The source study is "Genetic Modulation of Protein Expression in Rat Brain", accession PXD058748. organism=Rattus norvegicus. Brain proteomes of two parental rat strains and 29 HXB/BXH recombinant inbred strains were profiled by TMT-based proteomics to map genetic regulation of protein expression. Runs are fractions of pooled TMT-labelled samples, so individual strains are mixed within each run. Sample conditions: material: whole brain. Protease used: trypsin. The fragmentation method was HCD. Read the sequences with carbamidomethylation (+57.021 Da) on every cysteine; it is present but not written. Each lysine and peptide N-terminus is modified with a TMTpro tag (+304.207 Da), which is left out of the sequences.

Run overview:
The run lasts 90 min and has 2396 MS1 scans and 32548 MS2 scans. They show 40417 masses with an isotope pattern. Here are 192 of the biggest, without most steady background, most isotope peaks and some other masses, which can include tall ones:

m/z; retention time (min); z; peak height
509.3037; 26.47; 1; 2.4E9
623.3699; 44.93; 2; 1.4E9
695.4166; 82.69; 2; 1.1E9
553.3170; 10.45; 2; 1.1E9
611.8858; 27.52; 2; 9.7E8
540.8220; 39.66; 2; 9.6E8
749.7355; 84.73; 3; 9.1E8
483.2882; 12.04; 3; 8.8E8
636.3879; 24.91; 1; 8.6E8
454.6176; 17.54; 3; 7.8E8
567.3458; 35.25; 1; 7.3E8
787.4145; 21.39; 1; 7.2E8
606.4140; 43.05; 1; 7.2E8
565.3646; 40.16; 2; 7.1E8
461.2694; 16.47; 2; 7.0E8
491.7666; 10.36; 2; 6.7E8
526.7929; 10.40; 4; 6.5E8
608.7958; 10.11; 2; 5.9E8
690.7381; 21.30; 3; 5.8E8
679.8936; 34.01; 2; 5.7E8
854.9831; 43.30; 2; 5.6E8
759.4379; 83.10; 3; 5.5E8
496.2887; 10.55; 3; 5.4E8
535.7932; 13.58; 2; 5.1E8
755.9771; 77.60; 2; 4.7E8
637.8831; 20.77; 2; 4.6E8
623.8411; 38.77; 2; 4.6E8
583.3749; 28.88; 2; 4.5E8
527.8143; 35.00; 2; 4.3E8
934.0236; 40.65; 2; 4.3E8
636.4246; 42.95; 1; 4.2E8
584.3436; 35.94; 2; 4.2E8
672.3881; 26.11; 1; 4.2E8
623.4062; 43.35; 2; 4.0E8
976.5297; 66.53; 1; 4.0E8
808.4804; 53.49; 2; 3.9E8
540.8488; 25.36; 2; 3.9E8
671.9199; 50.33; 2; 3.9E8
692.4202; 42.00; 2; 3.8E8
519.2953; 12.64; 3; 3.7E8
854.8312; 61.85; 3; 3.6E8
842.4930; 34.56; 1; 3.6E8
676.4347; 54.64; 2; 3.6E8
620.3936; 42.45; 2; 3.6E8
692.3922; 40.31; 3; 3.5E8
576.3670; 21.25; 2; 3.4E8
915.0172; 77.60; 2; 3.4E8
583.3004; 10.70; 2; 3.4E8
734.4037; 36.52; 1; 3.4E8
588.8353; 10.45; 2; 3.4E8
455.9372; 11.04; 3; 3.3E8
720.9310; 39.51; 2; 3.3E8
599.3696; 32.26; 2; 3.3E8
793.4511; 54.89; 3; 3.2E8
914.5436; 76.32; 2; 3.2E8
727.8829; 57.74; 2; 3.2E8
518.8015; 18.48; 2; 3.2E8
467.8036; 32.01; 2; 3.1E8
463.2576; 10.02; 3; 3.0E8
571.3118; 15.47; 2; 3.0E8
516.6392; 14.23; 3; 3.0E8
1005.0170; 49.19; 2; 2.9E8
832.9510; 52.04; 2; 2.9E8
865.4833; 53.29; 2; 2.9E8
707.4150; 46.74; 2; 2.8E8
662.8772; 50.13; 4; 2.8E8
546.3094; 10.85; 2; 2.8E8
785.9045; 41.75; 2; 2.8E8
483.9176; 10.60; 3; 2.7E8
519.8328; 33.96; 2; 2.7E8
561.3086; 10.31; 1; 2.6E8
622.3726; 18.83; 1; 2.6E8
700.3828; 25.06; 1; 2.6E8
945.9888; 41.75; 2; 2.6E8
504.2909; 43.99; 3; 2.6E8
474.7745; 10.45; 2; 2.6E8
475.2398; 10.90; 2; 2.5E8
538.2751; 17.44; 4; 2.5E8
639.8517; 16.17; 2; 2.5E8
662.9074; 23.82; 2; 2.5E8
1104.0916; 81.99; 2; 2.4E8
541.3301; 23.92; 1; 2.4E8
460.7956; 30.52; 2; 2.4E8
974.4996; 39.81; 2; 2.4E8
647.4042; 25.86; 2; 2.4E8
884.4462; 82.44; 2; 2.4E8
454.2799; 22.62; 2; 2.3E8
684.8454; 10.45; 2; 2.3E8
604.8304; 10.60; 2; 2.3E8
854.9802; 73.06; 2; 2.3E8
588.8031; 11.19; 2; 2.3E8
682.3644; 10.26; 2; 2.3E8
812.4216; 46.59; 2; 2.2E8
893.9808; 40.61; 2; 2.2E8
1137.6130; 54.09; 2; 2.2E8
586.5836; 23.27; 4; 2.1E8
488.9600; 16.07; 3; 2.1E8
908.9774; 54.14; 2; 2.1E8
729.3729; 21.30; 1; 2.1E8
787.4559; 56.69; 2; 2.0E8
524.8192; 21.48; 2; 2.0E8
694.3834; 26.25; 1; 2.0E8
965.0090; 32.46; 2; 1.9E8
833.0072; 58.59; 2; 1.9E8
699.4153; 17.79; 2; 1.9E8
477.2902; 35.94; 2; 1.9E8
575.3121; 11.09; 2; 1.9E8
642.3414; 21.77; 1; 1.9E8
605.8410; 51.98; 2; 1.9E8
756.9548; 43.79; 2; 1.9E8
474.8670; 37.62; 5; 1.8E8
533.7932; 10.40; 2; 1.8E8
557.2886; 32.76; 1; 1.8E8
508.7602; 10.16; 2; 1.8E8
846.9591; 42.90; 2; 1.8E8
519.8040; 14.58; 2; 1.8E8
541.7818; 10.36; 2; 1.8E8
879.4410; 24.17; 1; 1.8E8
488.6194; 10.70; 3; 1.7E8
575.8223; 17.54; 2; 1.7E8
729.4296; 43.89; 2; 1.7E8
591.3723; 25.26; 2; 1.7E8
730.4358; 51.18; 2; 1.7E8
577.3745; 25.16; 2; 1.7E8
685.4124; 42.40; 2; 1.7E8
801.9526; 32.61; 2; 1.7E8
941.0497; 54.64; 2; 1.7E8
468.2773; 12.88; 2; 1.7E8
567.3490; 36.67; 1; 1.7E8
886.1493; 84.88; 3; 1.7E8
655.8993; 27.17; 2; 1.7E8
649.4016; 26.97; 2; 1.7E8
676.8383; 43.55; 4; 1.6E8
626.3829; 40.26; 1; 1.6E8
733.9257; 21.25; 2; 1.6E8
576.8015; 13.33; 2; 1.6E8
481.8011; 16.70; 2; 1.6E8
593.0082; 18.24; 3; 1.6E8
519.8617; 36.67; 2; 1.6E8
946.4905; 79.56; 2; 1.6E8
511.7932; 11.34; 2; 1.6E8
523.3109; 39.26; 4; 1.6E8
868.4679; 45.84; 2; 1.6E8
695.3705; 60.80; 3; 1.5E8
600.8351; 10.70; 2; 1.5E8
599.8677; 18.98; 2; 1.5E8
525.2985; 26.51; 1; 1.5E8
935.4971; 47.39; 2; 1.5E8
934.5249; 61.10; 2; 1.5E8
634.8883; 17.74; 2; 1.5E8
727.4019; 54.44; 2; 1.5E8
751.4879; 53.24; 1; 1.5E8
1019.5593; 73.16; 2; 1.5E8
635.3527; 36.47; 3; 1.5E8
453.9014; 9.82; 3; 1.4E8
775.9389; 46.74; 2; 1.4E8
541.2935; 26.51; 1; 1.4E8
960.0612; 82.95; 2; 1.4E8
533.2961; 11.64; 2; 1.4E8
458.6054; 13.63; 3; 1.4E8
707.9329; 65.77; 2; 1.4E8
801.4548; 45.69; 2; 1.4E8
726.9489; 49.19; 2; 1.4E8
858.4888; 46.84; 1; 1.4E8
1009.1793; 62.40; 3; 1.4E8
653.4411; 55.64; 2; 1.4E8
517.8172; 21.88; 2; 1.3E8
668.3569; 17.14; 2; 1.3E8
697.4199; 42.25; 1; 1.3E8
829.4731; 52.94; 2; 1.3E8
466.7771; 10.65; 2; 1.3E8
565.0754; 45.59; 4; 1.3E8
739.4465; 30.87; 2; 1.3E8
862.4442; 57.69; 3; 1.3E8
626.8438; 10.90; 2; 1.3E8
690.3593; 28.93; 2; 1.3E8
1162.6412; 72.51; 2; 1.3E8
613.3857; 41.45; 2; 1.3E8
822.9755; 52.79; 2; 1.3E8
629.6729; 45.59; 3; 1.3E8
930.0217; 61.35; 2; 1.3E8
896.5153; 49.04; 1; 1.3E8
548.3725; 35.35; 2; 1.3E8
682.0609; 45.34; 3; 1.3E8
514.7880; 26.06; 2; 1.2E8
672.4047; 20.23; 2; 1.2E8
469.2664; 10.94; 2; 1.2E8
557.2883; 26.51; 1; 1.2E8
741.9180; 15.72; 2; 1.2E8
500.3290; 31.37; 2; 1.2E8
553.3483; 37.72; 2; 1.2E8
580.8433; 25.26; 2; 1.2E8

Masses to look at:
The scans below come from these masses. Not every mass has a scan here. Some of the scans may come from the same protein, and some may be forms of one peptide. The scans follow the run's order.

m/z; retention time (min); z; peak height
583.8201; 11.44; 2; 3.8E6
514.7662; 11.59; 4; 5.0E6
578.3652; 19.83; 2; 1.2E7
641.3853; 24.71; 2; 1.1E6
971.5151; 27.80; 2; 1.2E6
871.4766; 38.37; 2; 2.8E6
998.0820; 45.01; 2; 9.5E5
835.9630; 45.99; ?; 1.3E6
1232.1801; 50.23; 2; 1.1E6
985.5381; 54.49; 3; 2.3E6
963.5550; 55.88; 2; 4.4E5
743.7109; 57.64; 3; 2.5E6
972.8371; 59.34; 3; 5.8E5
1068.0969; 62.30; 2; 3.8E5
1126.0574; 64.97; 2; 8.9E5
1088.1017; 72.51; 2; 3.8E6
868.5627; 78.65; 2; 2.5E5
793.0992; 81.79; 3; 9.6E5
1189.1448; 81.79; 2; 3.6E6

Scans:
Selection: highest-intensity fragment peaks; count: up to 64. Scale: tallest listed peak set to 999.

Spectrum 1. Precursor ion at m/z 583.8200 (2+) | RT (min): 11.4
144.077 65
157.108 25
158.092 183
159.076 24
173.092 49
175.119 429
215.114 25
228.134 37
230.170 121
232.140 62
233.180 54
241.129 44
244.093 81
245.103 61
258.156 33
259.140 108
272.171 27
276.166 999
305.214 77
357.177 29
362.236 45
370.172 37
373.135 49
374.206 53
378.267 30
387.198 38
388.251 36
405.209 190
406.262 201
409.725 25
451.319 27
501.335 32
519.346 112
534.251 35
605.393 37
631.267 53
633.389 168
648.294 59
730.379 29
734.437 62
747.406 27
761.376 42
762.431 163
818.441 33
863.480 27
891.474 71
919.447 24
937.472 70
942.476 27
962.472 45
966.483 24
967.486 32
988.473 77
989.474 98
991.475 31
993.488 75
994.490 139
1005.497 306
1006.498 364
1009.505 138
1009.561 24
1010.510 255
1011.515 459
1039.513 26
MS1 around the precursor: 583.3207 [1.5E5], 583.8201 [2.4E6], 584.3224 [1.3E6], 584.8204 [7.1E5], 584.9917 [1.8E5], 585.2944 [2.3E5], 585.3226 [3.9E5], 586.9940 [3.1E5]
Labelled peaks: 157.108 is y(1)-H2O, 158.092 is y(1)-NH3, 175.119 is y(1), 228.134 is int(LN), 244.093 is int(NE), 258.156 is y(2)-H2O, 259.140 is y(2)-NH3, 276.166 is y(2), 305.214 is cleaved tag, 357.177 is int(LNE), 373.135 is int(NEE), 378.267 is a(1), 387.198 is y(3)-H2O, 405.209 is y(3), 406.262 is b(1), 501.335 is b(2)-H2O, 519.346 is b(2), 534.251 is y(4), 605.393 is a(3), 631.267 is y(5)-NH3, 633.389 is b(3), 648.294 is y(5), 734.437 is a(4), 761.376 is y(6), 762.431 is b(4), 863.480 is a(5), 891.474 is b(5)
Peptide candidates:
1) TLNEETR (99%)
Source protein: ATPase family AAA domain-containing protein 3A (Atad3a, Q3KRE0)

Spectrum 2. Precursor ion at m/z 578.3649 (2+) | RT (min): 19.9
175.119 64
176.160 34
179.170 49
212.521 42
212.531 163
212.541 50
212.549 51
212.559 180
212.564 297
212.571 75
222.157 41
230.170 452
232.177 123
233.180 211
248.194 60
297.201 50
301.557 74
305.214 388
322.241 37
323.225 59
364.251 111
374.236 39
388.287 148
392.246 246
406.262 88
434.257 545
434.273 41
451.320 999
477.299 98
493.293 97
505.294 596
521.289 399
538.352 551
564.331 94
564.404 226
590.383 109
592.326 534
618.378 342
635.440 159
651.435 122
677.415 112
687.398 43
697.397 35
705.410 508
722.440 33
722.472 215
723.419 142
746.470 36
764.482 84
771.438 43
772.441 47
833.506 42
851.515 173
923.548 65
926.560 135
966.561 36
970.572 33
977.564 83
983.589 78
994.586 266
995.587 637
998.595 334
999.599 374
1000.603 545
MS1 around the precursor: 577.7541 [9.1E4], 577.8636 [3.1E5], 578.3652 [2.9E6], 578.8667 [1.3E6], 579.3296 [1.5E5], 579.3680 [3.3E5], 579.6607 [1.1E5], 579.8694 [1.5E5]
Labelled peaks: 175.119 is y(1), 305.214 is cleaved tag, 406.262 is a(1), 434.257 is b(1), 538.352 is y(4), 590.383 is a(3), 618.378 is b(3), 722.472 is y(6)
Peptide candidates:
1) EIAILHR (30%)
2) EAIILHR (20%)
Source protein: Coiled-coil domain-containing protein 93 (Ccdc93, Q5BJT7), if the peptide is right

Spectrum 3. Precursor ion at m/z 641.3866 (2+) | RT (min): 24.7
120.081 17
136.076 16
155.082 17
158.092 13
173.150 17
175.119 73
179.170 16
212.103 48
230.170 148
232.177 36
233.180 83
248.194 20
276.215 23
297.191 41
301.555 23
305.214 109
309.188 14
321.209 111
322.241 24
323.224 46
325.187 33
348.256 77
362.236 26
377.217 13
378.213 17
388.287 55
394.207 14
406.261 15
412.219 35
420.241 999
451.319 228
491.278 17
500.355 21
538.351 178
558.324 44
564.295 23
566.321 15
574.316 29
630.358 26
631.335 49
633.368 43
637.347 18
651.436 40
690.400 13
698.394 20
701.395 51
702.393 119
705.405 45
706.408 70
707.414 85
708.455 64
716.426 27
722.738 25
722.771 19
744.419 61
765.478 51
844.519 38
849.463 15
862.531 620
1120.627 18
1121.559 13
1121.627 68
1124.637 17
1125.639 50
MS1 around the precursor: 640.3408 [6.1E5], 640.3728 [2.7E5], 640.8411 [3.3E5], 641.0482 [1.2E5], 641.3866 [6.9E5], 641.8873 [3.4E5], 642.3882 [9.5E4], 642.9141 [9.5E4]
Labelled peaks: 155.082 is int(PG), 212.103 is int(PGG), 305.214 is cleaved tag, 325.187 is int(PGGL), 412.219 is int(PGGLS), 420.241 is b(1), 451.319 is y(1), 538.351 is y(2), 574.316 is b(3), 631.335 is b(4), 651.436 is y(3), 708.455 is y(4), 716.426 is a(5), 744.419 is b(5), 765.478 is y(5), 844.519 is y(6)-H2O, 862.531 is y(6)
Peptide candidates:
1) DPGGLSK (98%)
Source protein: Structural maintenance of chromosomes flexible hinge domain containing 1 (Smchd1, A0A8I6GAU4)

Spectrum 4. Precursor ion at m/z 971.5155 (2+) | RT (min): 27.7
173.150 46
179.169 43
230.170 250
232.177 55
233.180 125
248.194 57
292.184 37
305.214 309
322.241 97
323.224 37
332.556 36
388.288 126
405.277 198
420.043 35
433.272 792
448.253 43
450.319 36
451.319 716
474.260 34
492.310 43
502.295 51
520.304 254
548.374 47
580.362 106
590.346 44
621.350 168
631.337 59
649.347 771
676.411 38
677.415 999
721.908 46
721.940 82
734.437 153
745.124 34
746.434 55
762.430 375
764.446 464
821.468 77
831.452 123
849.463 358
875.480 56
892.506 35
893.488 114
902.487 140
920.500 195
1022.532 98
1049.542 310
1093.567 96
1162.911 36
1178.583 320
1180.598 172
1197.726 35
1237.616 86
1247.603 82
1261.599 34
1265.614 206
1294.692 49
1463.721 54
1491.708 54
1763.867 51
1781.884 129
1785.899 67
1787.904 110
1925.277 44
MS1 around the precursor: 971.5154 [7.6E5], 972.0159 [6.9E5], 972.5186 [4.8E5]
Labelled peaks: 305.214 is cleaved tag, 405.277 is a(1), 433.272 is b(1), 451.319 is y(1), 492.310 is a(2), 502.295 is b(2)-H2O, 520.304 is b(2), 580.362 is y(2), 621.350 is a(3), 631.337 is b(3)-H2O, 649.347 is b(3), 677.415 is y(3), 734.437 is a(4), 746.434 is y(4)-H2O, 762.430 is b(4), 764.446 is y(4), 821.468 is a(5), 831.452 is b(5)-H2O, 849.463 is b(5), 875.480 is y(5)-H2O, 892.506 is a(6), 893.488 is y(5), 902.487 is b(6)-H2O, 920.500 is b(6), 1022.532 is y(6), 1049.542 is b(7), 1093.567 is y(7), 1178.583 is b(8), 1180.598 is y(8), 1237.616 is a(9), 1247.603 is b(9)-H2O, 1265.614 is b(9), 1463.721 is a(11), 1491.708 is b(11)
Peptide candidates:
1) QSELSAEESPEK (99%)
Source protein: Coiled-coil domain-containing protein 93 (Ccdc93, Q5BJT7)

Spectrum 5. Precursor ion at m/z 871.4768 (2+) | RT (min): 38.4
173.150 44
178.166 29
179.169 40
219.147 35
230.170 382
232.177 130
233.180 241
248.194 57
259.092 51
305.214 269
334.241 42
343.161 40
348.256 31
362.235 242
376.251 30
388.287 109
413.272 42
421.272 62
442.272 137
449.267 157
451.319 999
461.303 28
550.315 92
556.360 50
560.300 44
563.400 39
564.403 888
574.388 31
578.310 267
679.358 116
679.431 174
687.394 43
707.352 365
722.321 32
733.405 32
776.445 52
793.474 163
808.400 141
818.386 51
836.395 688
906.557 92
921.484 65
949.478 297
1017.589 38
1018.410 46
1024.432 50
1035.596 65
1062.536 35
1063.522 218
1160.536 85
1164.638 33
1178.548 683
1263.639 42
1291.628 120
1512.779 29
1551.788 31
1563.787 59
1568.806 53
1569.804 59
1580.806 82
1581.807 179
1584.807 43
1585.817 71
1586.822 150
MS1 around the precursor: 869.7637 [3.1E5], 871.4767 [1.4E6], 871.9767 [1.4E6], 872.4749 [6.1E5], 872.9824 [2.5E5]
Labelled peaks: 259.092 is int(EE), 305.214 is cleaved tag, 334.241 is a(1), 343.161 is int(LND), 362.235 is b(1), 421.272 is a(2), 449.267 is b(2), 451.319 is y(1), 550.315 is a(3), 560.300 is b(3)-H2O, 564.403 is y(2), 578.310 is b(3), 679.358 is a(4), 679.431 is y(3), 707.352 is b(4), 776.445 is y(4)-NH3, 793.474 is y(4), 808.400 is a(5), 818.386 is b(5)-H2O, 836.395 is b(5), 906.557 is y(5), 921.484 is a(6), 949.478 is b(6), 1017.589 is y(6)-H2O, 1035.596 is y(6), 1063.522 is b(7), 1160.536 is b(8)-H2O, 1164.638 is y(7), 1178.548 is b(8), 1263.639 is a(9), 1291.628 is b(9)
Peptide candidates:
1) GSEEELNDIK (99%)
Source protein: DnaJ heat shock protein family (Hsp40) member C9 (Dnajc9, A0ABK0KXH0)

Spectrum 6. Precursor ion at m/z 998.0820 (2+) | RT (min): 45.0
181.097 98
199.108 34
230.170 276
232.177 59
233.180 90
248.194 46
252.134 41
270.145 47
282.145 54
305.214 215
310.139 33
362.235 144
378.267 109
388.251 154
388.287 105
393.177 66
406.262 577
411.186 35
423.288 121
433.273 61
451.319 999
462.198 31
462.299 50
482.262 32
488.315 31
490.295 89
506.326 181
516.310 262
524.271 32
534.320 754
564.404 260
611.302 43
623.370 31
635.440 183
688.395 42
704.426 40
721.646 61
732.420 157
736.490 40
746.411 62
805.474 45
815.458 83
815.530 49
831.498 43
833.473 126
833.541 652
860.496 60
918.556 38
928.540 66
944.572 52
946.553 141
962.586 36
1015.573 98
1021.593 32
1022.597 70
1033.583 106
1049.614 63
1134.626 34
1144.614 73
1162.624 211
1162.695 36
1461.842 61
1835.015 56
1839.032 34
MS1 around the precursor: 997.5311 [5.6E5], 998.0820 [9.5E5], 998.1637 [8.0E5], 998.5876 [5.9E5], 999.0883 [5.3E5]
Labelled peaks: 181.097 is int(PT-H2O), 199.108 is int(PT), 252.134 is int(PTA-H2O), 270.145 is int(PTA), 305.214 is cleaved tag, 378.267 is a(1), 406.262 is b(1), 451.319 is y(1), 506.326 is a(2), 516.310 is b(2)-H2O, 534.320 is b(2), 564.404 is y(2), 623.370 is y(9)-H2O++, 635.440 is y(3), 704.426 is a(4), 732.420 is b(4), 736.490 is y(4), 805.474 is a(5), 815.458 is b(5)-H2O, 815.530 is y(5)-H2O, 833.473 is b(5), 833.541 is y(5), 918.556 is a(6), 928.540 is b(6)-H2O, 944.572 is y(6)-H2O, 946.553 is b(6), 962.586 is y(6), 1015.573 is b(7)-H2O, 1033.583 is b(7), 1049.614 is y(7), 1134.626 is a(8), 1144.614 is b(8)-H2O, 1162.624 is b(8), 1162.695 is y(8), 1461.842 is y(11)
Peptide candidates:
1) TQPTTLSEPTAIK (99%)
Source protein: Dystrophin (Dmd, P11530)

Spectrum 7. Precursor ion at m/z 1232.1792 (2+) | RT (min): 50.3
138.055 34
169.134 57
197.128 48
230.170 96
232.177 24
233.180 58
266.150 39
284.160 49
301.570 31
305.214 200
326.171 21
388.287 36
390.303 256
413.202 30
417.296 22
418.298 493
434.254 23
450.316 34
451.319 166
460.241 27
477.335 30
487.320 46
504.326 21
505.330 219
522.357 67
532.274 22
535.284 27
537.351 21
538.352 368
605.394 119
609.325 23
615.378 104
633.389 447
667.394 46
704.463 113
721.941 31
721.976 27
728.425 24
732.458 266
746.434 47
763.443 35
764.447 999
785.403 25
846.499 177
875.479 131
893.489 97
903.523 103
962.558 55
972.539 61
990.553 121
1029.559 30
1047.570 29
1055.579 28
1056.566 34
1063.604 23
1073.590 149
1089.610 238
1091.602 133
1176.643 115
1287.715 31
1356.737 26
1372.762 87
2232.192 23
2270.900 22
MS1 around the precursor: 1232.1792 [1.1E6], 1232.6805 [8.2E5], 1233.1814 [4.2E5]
Labelled peaks: 169.134 is int(PV-CO), 197.128 is int(PV), 266.150 is int(PVS-H2O), 284.160 is int(PVS), 305.214 is cleaved tag, 326.171 is int(PVE), 390.303 is a(1), 413.202 is int(SPVE), 418.298 is b(1), 451.319 is y(1), 477.335 is a(2), 487.320 is b(2)-H2O, 505.330 is b(2), 538.352 is y(2), 605.394 is a(3), 609.325 is int(PVSPVE), 615.378 is b(3)-H2O, 633.389 is b(3), 667.394 is y(3), 704.463 is a(4), 732.458 is b(4), 746.434 is y(4)-H2O, 764.447 is y(4), 846.499 is b(5), 875.479 is y(5)-H2O, 893.489 is y(5), 903.523 is b(6), 962.558 is a(7), 972.539 is b(7)-H2O, 990.553 is b(7), 1063.604 is a(8), 1073.590 is b(8)-H2O, 1089.610 is y(7), 1091.602 is b(8), 1176.643 is y(8), 1287.715 is b(10), 1356.737 is b(11)-H2O, 1372.762 is y(10)
Peptide candidates:
1) LSQVNGSTPVSPVEPESK (99%)
Source protein: Myb-binding protein 1A (Mybbp1a, O35821)

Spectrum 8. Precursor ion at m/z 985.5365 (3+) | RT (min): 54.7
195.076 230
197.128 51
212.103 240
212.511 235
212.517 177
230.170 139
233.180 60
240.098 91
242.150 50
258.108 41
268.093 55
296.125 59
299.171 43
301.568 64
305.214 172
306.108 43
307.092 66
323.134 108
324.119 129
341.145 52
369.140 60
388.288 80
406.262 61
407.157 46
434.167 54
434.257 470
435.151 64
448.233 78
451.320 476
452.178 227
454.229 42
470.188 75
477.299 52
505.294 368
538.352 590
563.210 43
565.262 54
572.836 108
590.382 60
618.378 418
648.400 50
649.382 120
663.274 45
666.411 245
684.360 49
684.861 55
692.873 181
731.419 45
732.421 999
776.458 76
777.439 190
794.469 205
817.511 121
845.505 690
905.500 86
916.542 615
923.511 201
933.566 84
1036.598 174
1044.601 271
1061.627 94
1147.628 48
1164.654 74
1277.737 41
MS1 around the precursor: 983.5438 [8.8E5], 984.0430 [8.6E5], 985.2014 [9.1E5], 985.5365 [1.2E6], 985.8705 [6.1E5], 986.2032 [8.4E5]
Labelled peaks: 240.098 is int(QE-H2O), 242.150 is int(LQ), 258.108 is int(QE), 299.171 is int(ALN), 305.214 is cleaved tag, 406.262 is a(1), 434.257 is b(1), 451.320 is y(1), 477.299 is a(2), 505.294 is b(2), 538.352 is y(2), 590.382 is a(3), 618.378 is b(3), 648.400 is y(3)-H2O, 649.382 is y(3)-NH3, 666.411 is y(3), 732.421 is b(4), 776.458 is y(4)-H2O, 777.439 is y(4)-NH3, 794.469 is y(4), 817.511 is a(5), 845.505 is b(5), 905.500 is y(5)-H2O, 916.542 is b(6), 923.511 is y(5), 1036.598 is y(6), 1044.601 is b(7), 1147.628 is y(7)-NH3, 1164.654 is y(7), 1277.737 is y(8)
Peptide candidates:
1) EALNLAQM(ox)QEQTLQLEQQSK (90%)
Source protein: ATPase family AAA domain-containing protein 3A (Atad3a, Q3KRE0)

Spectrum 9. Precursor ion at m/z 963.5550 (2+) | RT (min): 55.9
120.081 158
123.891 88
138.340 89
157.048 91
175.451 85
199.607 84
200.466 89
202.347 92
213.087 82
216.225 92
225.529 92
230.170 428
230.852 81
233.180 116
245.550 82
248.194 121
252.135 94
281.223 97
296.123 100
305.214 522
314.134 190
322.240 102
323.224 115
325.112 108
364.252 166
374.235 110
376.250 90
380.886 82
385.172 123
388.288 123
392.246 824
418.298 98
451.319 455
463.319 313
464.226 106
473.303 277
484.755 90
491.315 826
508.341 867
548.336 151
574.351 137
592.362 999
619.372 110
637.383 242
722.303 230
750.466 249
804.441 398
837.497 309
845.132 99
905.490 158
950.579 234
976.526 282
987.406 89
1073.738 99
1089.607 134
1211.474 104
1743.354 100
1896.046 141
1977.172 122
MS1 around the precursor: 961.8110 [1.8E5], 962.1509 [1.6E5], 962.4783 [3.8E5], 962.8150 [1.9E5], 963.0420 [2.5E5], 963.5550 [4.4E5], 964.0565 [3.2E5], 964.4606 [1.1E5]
Labelled peaks: 213.087 is int(PD), 296.123 is int(TPD-H2O), 305.214 is cleaved tag, 314.134 is int(TPD), 364.252 is a(1), 385.172 is int(PDTA), 392.246 is b(1), 451.319 is y(1), 463.319 is a(2), 473.303 is b(2)-H2O, 491.315 is b(2), 508.341 is y(2), 574.351 is b(3)-H2O, 592.362 is b(3), 619.372 is y(3)-H2O, 637.383 is y(3), 750.466 is y(4), 804.441 is b(5), 837.497 is y(5), 905.490 is b(6), 950.579 is y(6), 976.526 is b(7), 1089.607 is b(8)
Peptide candidates:
1) SVTPDTALSLEGK (99%)
Source protein: FAT atypical cadherin 4 (Fat4, D3ZEH1)

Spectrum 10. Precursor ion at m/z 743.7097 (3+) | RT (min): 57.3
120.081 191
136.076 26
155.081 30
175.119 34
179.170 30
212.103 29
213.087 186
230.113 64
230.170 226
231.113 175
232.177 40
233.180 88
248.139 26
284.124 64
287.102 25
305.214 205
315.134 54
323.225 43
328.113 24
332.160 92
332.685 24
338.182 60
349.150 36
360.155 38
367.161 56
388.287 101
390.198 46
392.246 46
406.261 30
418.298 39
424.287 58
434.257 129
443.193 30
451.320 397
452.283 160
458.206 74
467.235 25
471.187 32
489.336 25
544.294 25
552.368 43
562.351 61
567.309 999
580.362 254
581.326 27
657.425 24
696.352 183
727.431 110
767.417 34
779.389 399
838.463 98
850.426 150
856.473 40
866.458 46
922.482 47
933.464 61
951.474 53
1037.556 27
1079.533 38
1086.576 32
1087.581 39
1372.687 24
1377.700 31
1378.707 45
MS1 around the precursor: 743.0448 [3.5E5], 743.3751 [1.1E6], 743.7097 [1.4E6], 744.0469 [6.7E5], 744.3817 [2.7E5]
Labelled peaks: 120.081 is imm F, 212.103 is int(TQ-H2O), 213.087 is int(DP), 230.113 is int(TQ), 284.124 is int(PDA), 305.214 is cleaved tag, 328.113 is int(DPD), 424.287 is a(1), 451.320 is y(1), 452.283 is b(1), 562.351 is y(2)-H2O, 567.309 is b(2), 580.362 is y(2), 727.431 is y(3), 779.389 is b(4), 838.463 is y(4)-H2O, 850.426 is b(5), 856.473 is y(4), 933.464 is b(6)-H2O, 951.474 is b(6), 1079.533 is b(7), 1086.576 is y(6)-CH4SO, 1087.581 is y(6)-CH4SO isotope
Peptide candidates:
1) FDPDATQFM(ox)EFEK (90%)
Source protein: Sodium channel protein type 1 subunit alpha (Scn1a, P04774)

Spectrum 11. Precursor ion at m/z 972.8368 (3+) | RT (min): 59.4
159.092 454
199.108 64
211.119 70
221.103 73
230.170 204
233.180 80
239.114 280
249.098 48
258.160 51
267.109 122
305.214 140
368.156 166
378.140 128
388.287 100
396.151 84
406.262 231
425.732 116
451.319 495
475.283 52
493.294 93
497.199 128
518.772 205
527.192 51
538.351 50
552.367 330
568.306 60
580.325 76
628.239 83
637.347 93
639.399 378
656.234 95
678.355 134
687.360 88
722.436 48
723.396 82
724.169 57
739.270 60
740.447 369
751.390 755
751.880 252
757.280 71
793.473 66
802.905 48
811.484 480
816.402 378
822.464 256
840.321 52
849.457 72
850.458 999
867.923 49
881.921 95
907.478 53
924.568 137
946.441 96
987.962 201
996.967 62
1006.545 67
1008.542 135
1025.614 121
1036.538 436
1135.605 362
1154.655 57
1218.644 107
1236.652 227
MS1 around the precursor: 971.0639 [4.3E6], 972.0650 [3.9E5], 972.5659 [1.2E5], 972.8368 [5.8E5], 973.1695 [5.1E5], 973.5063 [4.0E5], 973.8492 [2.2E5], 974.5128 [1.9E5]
Labelled peaks: 159.092 is imm W, 211.119 is int(TH-CO), 221.103 is int(TH-H2O), 239.114 is int(TH), 249.098 is int(HE-H2O), 267.109 is int(HE), 305.214 is cleaved tag, 368.156 is int(THE), 378.140 is int(HEE-H2O), 396.151 is int(HEE), 406.262 is b(1), 451.319 is y(1), 475.283 is b(2)-H2O, 493.294 is b(2), 497.199 is int(THEE), 527.192 is int(HEEM), 552.367 is y(2), 580.325 is b(3), 637.347 is b(4), 639.399 is y(3), 678.355 is b(10)-H2O++, 687.360 is b(10)++, 722.436 is y(4)-H2O, 723.396 is a(5), 740.447 is y(4), 751.390 is b(5), 751.880 is b(11)++, 793.473 is y(5)-H2O, 811.484 is y(5), 816.402 is b(12)++, 822.464 is a(6), 850.458 is b(6), 881.921 is b(13)++, 924.568 is y(6), 946.441 is b(14)++, 987.962 is b(15)-H2O++, 996.967 is b(15)++, 1008.542 is a(7), 1025.614 is y(7), 1036.538 is b(7), 1135.605 is b(8), 1154.655 is y(8), 1218.644 is b(9)-H2O, 1236.652 is b(9)
Peptide candidates:
1) TSSGNVWVTHEEMETLATSTK (99%)
Source protein: a variant or close relative of PTPRF interacting protein alpha 2 (Ppfia2, A0A8I6AM56)

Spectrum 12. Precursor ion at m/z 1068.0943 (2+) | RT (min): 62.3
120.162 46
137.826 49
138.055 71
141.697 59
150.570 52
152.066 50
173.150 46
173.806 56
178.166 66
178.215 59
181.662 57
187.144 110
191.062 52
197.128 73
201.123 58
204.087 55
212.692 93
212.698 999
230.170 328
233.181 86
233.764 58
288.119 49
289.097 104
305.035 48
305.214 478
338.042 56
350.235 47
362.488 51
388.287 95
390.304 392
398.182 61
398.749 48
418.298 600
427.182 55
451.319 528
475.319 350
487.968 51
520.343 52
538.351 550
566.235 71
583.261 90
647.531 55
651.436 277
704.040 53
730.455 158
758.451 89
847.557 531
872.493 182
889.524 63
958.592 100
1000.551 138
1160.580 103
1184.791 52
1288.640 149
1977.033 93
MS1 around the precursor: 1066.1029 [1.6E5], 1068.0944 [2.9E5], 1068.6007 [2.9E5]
Labelled peaks: 197.128 is int(PV), 201.123 is int(IS), 289.097 is int(QC), 305.214 is cleaved tag, 390.304 is a(1), 398.182 is int(PWN), 418.298 is b(1), 451.319 is y(1), 475.319 is b(2), 520.343 is y(2)-H2O, 538.351 is y(2), 651.436 is y(3), 730.455 is a(4), 758.451 is b(4), 847.557 is y(5), 872.493 is b(5), 958.592 is y(6)-NH3, 1000.551 is b(6), 1160.580 is b(7), 1288.640 is b(8)
Peptide candidates:
1) LGPWNQCQPVISK (99%)
Source protein: Thrombospondin type-1 domain-containing protein 7A (Thsd7a, F1MA97)

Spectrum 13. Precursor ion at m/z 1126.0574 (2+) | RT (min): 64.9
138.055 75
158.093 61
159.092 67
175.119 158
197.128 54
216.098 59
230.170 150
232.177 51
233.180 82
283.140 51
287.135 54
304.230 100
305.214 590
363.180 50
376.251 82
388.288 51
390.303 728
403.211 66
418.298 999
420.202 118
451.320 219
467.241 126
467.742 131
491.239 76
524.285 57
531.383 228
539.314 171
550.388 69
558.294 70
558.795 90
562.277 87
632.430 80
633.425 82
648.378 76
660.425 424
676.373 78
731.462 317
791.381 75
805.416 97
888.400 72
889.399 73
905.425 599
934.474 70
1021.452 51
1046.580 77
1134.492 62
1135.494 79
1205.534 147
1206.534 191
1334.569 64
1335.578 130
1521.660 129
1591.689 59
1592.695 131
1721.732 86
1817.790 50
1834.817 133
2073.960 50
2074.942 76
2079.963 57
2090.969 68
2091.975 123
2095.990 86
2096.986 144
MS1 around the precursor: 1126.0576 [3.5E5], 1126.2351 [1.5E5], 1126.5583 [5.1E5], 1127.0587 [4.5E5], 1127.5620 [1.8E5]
Labelled peaks: 158.093 is y(1)-NH3, 159.092 is imm W, 175.119 is y(1), 216.098 is int(NT), 305.214 is cleaved tag, 363.180 is y(3), 390.303 is a(1), 418.298 is b(1), 420.202 is y(4), 491.239 is y(5), 531.383 is b(2), 562.277 is y(6), 632.430 is a(3), 660.425 is b(3), 731.462 is b(4), 791.381 is y(8), 888.400 is y(9)-NH3, 889.399 is y(9)-NH3 isotope, 905.425 is y(9), 1046.580 is b(6), 1134.492 is y(11), 1135.494 is y(11) isotope, 1205.534 is y(12), 1206.534 is y(12) isotope, 1334.569 is y(13), 1591.689 is y(15)
Peptide candidates:
1) ILEAWEANDNTQAAGGMR (99%)
Source protein: Protein phosphatase 6, regulatory subunit 2 (Ppp6r2, A0A0G2JV49)

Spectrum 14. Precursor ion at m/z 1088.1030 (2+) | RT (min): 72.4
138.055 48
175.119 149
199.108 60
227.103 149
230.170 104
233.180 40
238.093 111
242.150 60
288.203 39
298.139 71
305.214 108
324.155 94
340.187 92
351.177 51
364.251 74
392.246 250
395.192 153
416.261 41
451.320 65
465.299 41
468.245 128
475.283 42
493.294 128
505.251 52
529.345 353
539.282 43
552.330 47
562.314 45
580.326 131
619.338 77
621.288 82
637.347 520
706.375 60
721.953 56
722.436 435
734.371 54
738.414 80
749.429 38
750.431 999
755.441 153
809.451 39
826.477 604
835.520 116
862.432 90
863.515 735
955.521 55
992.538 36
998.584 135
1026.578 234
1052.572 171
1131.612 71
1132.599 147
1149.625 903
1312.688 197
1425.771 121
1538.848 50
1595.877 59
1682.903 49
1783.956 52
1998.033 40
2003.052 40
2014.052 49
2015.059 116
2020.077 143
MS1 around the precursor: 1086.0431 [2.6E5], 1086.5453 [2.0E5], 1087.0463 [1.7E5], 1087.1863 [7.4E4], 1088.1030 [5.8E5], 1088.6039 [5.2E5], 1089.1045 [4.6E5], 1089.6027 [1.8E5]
Labelled peaks: 175.119 is y(1), 199.108 is int(PE-CO), 227.103 is int(PE), 242.150 is int(LQ), 288.203 is y(2), 298.139 is int(PEA), 305.214 is cleaved tag, 324.155 is int(PPE), 340.187 is int(PEL), 364.251 is a(1), 392.246 is b(1), 395.192 is int(PPEA), 416.261 is y(3), 465.299 is a(2), 468.245 is int(PELQ), 475.283 is b(2)-H2O, 493.294 is b(2), 529.345 is y(4), 552.330 is a(3), 562.314 is b(3)-H2O, 580.326 is b(3), 619.338 is b(4)-H2O, 621.288 is int(PPEAPE), 637.347 is b(4), 722.436 is a(5), 738.414 is y(6)-NH3, 750.431 is b(5), 755.441 is y(6), 809.451 is y(7)-NH3, 826.477 is y(7), 835.520 is a(6), 863.515 is b(6), 955.521 is y(8), 998.584 is a(7), 1026.578 is b(7), 1052.572 is y(9), 1131.612 is y(10)-H2O, 1132.599 is y(10)-NH3, 1149.625 is y(10), 1312.688 is y(11), 1425.771 is y(12), 1538.848 is y(13), 1595.877 is y(14), 1682.903 is y(15), 1783.956 is y(16)
Peptide candidates:
1) STSGLLYPPEAPELQIR (99%)
Source protein: Trafficking protein particle complex subunit 8 (Trappc8, F1M9W9)

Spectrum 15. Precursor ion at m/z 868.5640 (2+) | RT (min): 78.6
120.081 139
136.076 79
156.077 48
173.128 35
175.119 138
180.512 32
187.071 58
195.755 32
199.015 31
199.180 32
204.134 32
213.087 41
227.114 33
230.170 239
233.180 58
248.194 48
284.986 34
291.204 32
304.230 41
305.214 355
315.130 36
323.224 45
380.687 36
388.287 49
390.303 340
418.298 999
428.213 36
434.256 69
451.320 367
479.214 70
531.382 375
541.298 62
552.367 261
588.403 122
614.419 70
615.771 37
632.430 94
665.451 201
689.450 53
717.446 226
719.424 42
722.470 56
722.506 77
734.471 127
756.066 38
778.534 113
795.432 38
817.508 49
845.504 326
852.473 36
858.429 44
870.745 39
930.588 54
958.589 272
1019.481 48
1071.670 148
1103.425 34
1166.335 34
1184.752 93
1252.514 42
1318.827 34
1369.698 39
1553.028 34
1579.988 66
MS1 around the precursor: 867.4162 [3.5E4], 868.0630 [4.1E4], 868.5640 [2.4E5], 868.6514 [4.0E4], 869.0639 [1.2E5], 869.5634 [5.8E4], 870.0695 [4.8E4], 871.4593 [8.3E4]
Labelled peaks: 187.071 is int(GE), 305.214 is cleaved tag, 315.130 is int(GEQ), 390.303 is a(1), 418.298 is b(1), 428.213 is int(LGEQ), 451.320 is y(1), 531.382 is b(2), 552.367 is y(2), 588.403 is b(3), 665.451 is y(3), 689.450 is a(4), 717.446 is b(4), 778.534 is y(4), 817.508 is a(5), 845.504 is b(5), 930.588 is a(6), 958.589 is b(6), 1071.670 is b(7), 1184.752 is b(8), 1318.827 is y(9)
Peptide candidates:
1) LLGEQIILTK (99%)
Source protein: PET117 homolog (LOC134486458, A0ABK0L5V1)

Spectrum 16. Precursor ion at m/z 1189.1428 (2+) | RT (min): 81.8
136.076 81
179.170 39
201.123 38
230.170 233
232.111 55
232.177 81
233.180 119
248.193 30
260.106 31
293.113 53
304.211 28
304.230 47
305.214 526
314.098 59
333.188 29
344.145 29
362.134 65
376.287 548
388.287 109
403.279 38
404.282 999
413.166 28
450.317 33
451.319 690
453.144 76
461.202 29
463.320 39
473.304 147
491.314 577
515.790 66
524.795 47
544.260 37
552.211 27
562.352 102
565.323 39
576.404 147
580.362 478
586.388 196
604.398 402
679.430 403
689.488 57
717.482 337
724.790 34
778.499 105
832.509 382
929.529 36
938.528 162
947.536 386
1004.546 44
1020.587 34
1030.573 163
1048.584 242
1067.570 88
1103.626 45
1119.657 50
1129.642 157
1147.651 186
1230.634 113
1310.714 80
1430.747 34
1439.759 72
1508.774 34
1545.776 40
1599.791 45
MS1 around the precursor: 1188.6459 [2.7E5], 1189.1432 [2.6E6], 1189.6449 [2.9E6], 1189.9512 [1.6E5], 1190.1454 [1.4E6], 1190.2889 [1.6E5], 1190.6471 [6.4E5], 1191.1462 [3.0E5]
Labelled peaks: 136.076 is imm Y, 201.123 is int(SL), 232.111 is int(CV-CO), 260.106 is int(CV), 293.113 is int(YE), 305.214 is cleaved tag, 344.145 is int(LDD), 376.287 is a(1), 404.282 is b(1), 451.319 is y(1), 453.144 is int(YEC), 463.320 is a(2), 473.304 is b(2)-H2O, 491.314 is b(2), 552.211 is int(VYEC), 562.352 is y(2)-H2O, 576.404 is a(3), 580.362 is y(2), 586.388 is b(3)-H2O, 604.398 is b(3), 679.430 is y(3), 689.488 is a(4), 717.482 is b(4), 778.499 is y(4), 832.509 is b(5), 929.529 is b(6)-H2O, 938.528 is y(5), 947.536 is b(6), 1020.587 is a(7), 1030.573 is b(7)-H2O, 1048.584 is b(7), 1067.570 is y(6), 1119.657 is a(8), 1129.642 is b(8)-H2O, 1147.651 is b(8), 1230.634 is y(7), 1310.714 is b(9), 1430.747 is y(9), 1439.759 is b(10), 1545.776 is y(10), 1599.791 is b(11)
Peptide candidates:
1) VSLLDDTVYECVVEK (99%)
Source protein: Protein 4.1 (Epb41, A6ISR5)

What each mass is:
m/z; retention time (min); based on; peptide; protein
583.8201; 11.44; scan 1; TLNEETR; Atad3a
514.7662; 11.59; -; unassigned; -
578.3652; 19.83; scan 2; EIAILHR (only a guess); Ccdc93, if the peptide is right
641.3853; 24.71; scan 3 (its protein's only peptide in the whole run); DPGGLSK; Smchd1 (rests on one peptide)
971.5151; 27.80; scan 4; QSELSAEESPEK; Ccdc93
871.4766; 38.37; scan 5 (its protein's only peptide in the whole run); GSEEELNDIK; Dnajc9 (rests on one peptide)
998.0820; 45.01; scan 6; TQPTTLSEPTAIK; Dmd
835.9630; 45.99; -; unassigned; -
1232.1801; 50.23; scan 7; LSQVNGSTPVSPVEPESK; Mybbp1a
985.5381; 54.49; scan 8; EALNLAQM(ox)QEQTLQLEQQSK; Atad3a
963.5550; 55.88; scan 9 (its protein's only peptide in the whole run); SVTPDTALSLEGK; Fat4 (rests on one peptide)
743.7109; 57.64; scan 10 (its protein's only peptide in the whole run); FDPDATQFM(ox)EFEK; Scn1a (rests on one peptide)
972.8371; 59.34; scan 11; TSSGNVWVTHEEMETLATSTK; a variant or close relative of Ppfia2
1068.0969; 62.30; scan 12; LGPWNQCQPVISK; Thsd7a
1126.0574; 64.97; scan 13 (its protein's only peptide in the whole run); ILEAWEANDNTQAAGGMR; Ppp6r2 (rests on one peptide)
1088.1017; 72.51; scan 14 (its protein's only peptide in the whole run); STSGLLYPPEAPELQIR; Trappc8 (rests on one peptide)
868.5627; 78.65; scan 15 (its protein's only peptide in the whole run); LLGEQIILTK; PET117 homolog (A0ABK0L5V1) (rests on one peptide)
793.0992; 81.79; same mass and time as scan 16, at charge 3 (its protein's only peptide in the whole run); VSLLDDTVYECVVEK; Epb41 (rests on one peptide)
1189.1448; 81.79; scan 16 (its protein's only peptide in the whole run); VSLLDDTVYECVVEK; Epb41 (rests on one peptide)

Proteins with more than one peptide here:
- Scans 1 and 8: 2 peptides of ATPase family AAA domain-containing protein 3A (Atad3a, Q3KRE0). These scans cover residues 72-91 and 117-123 of its 591 residues.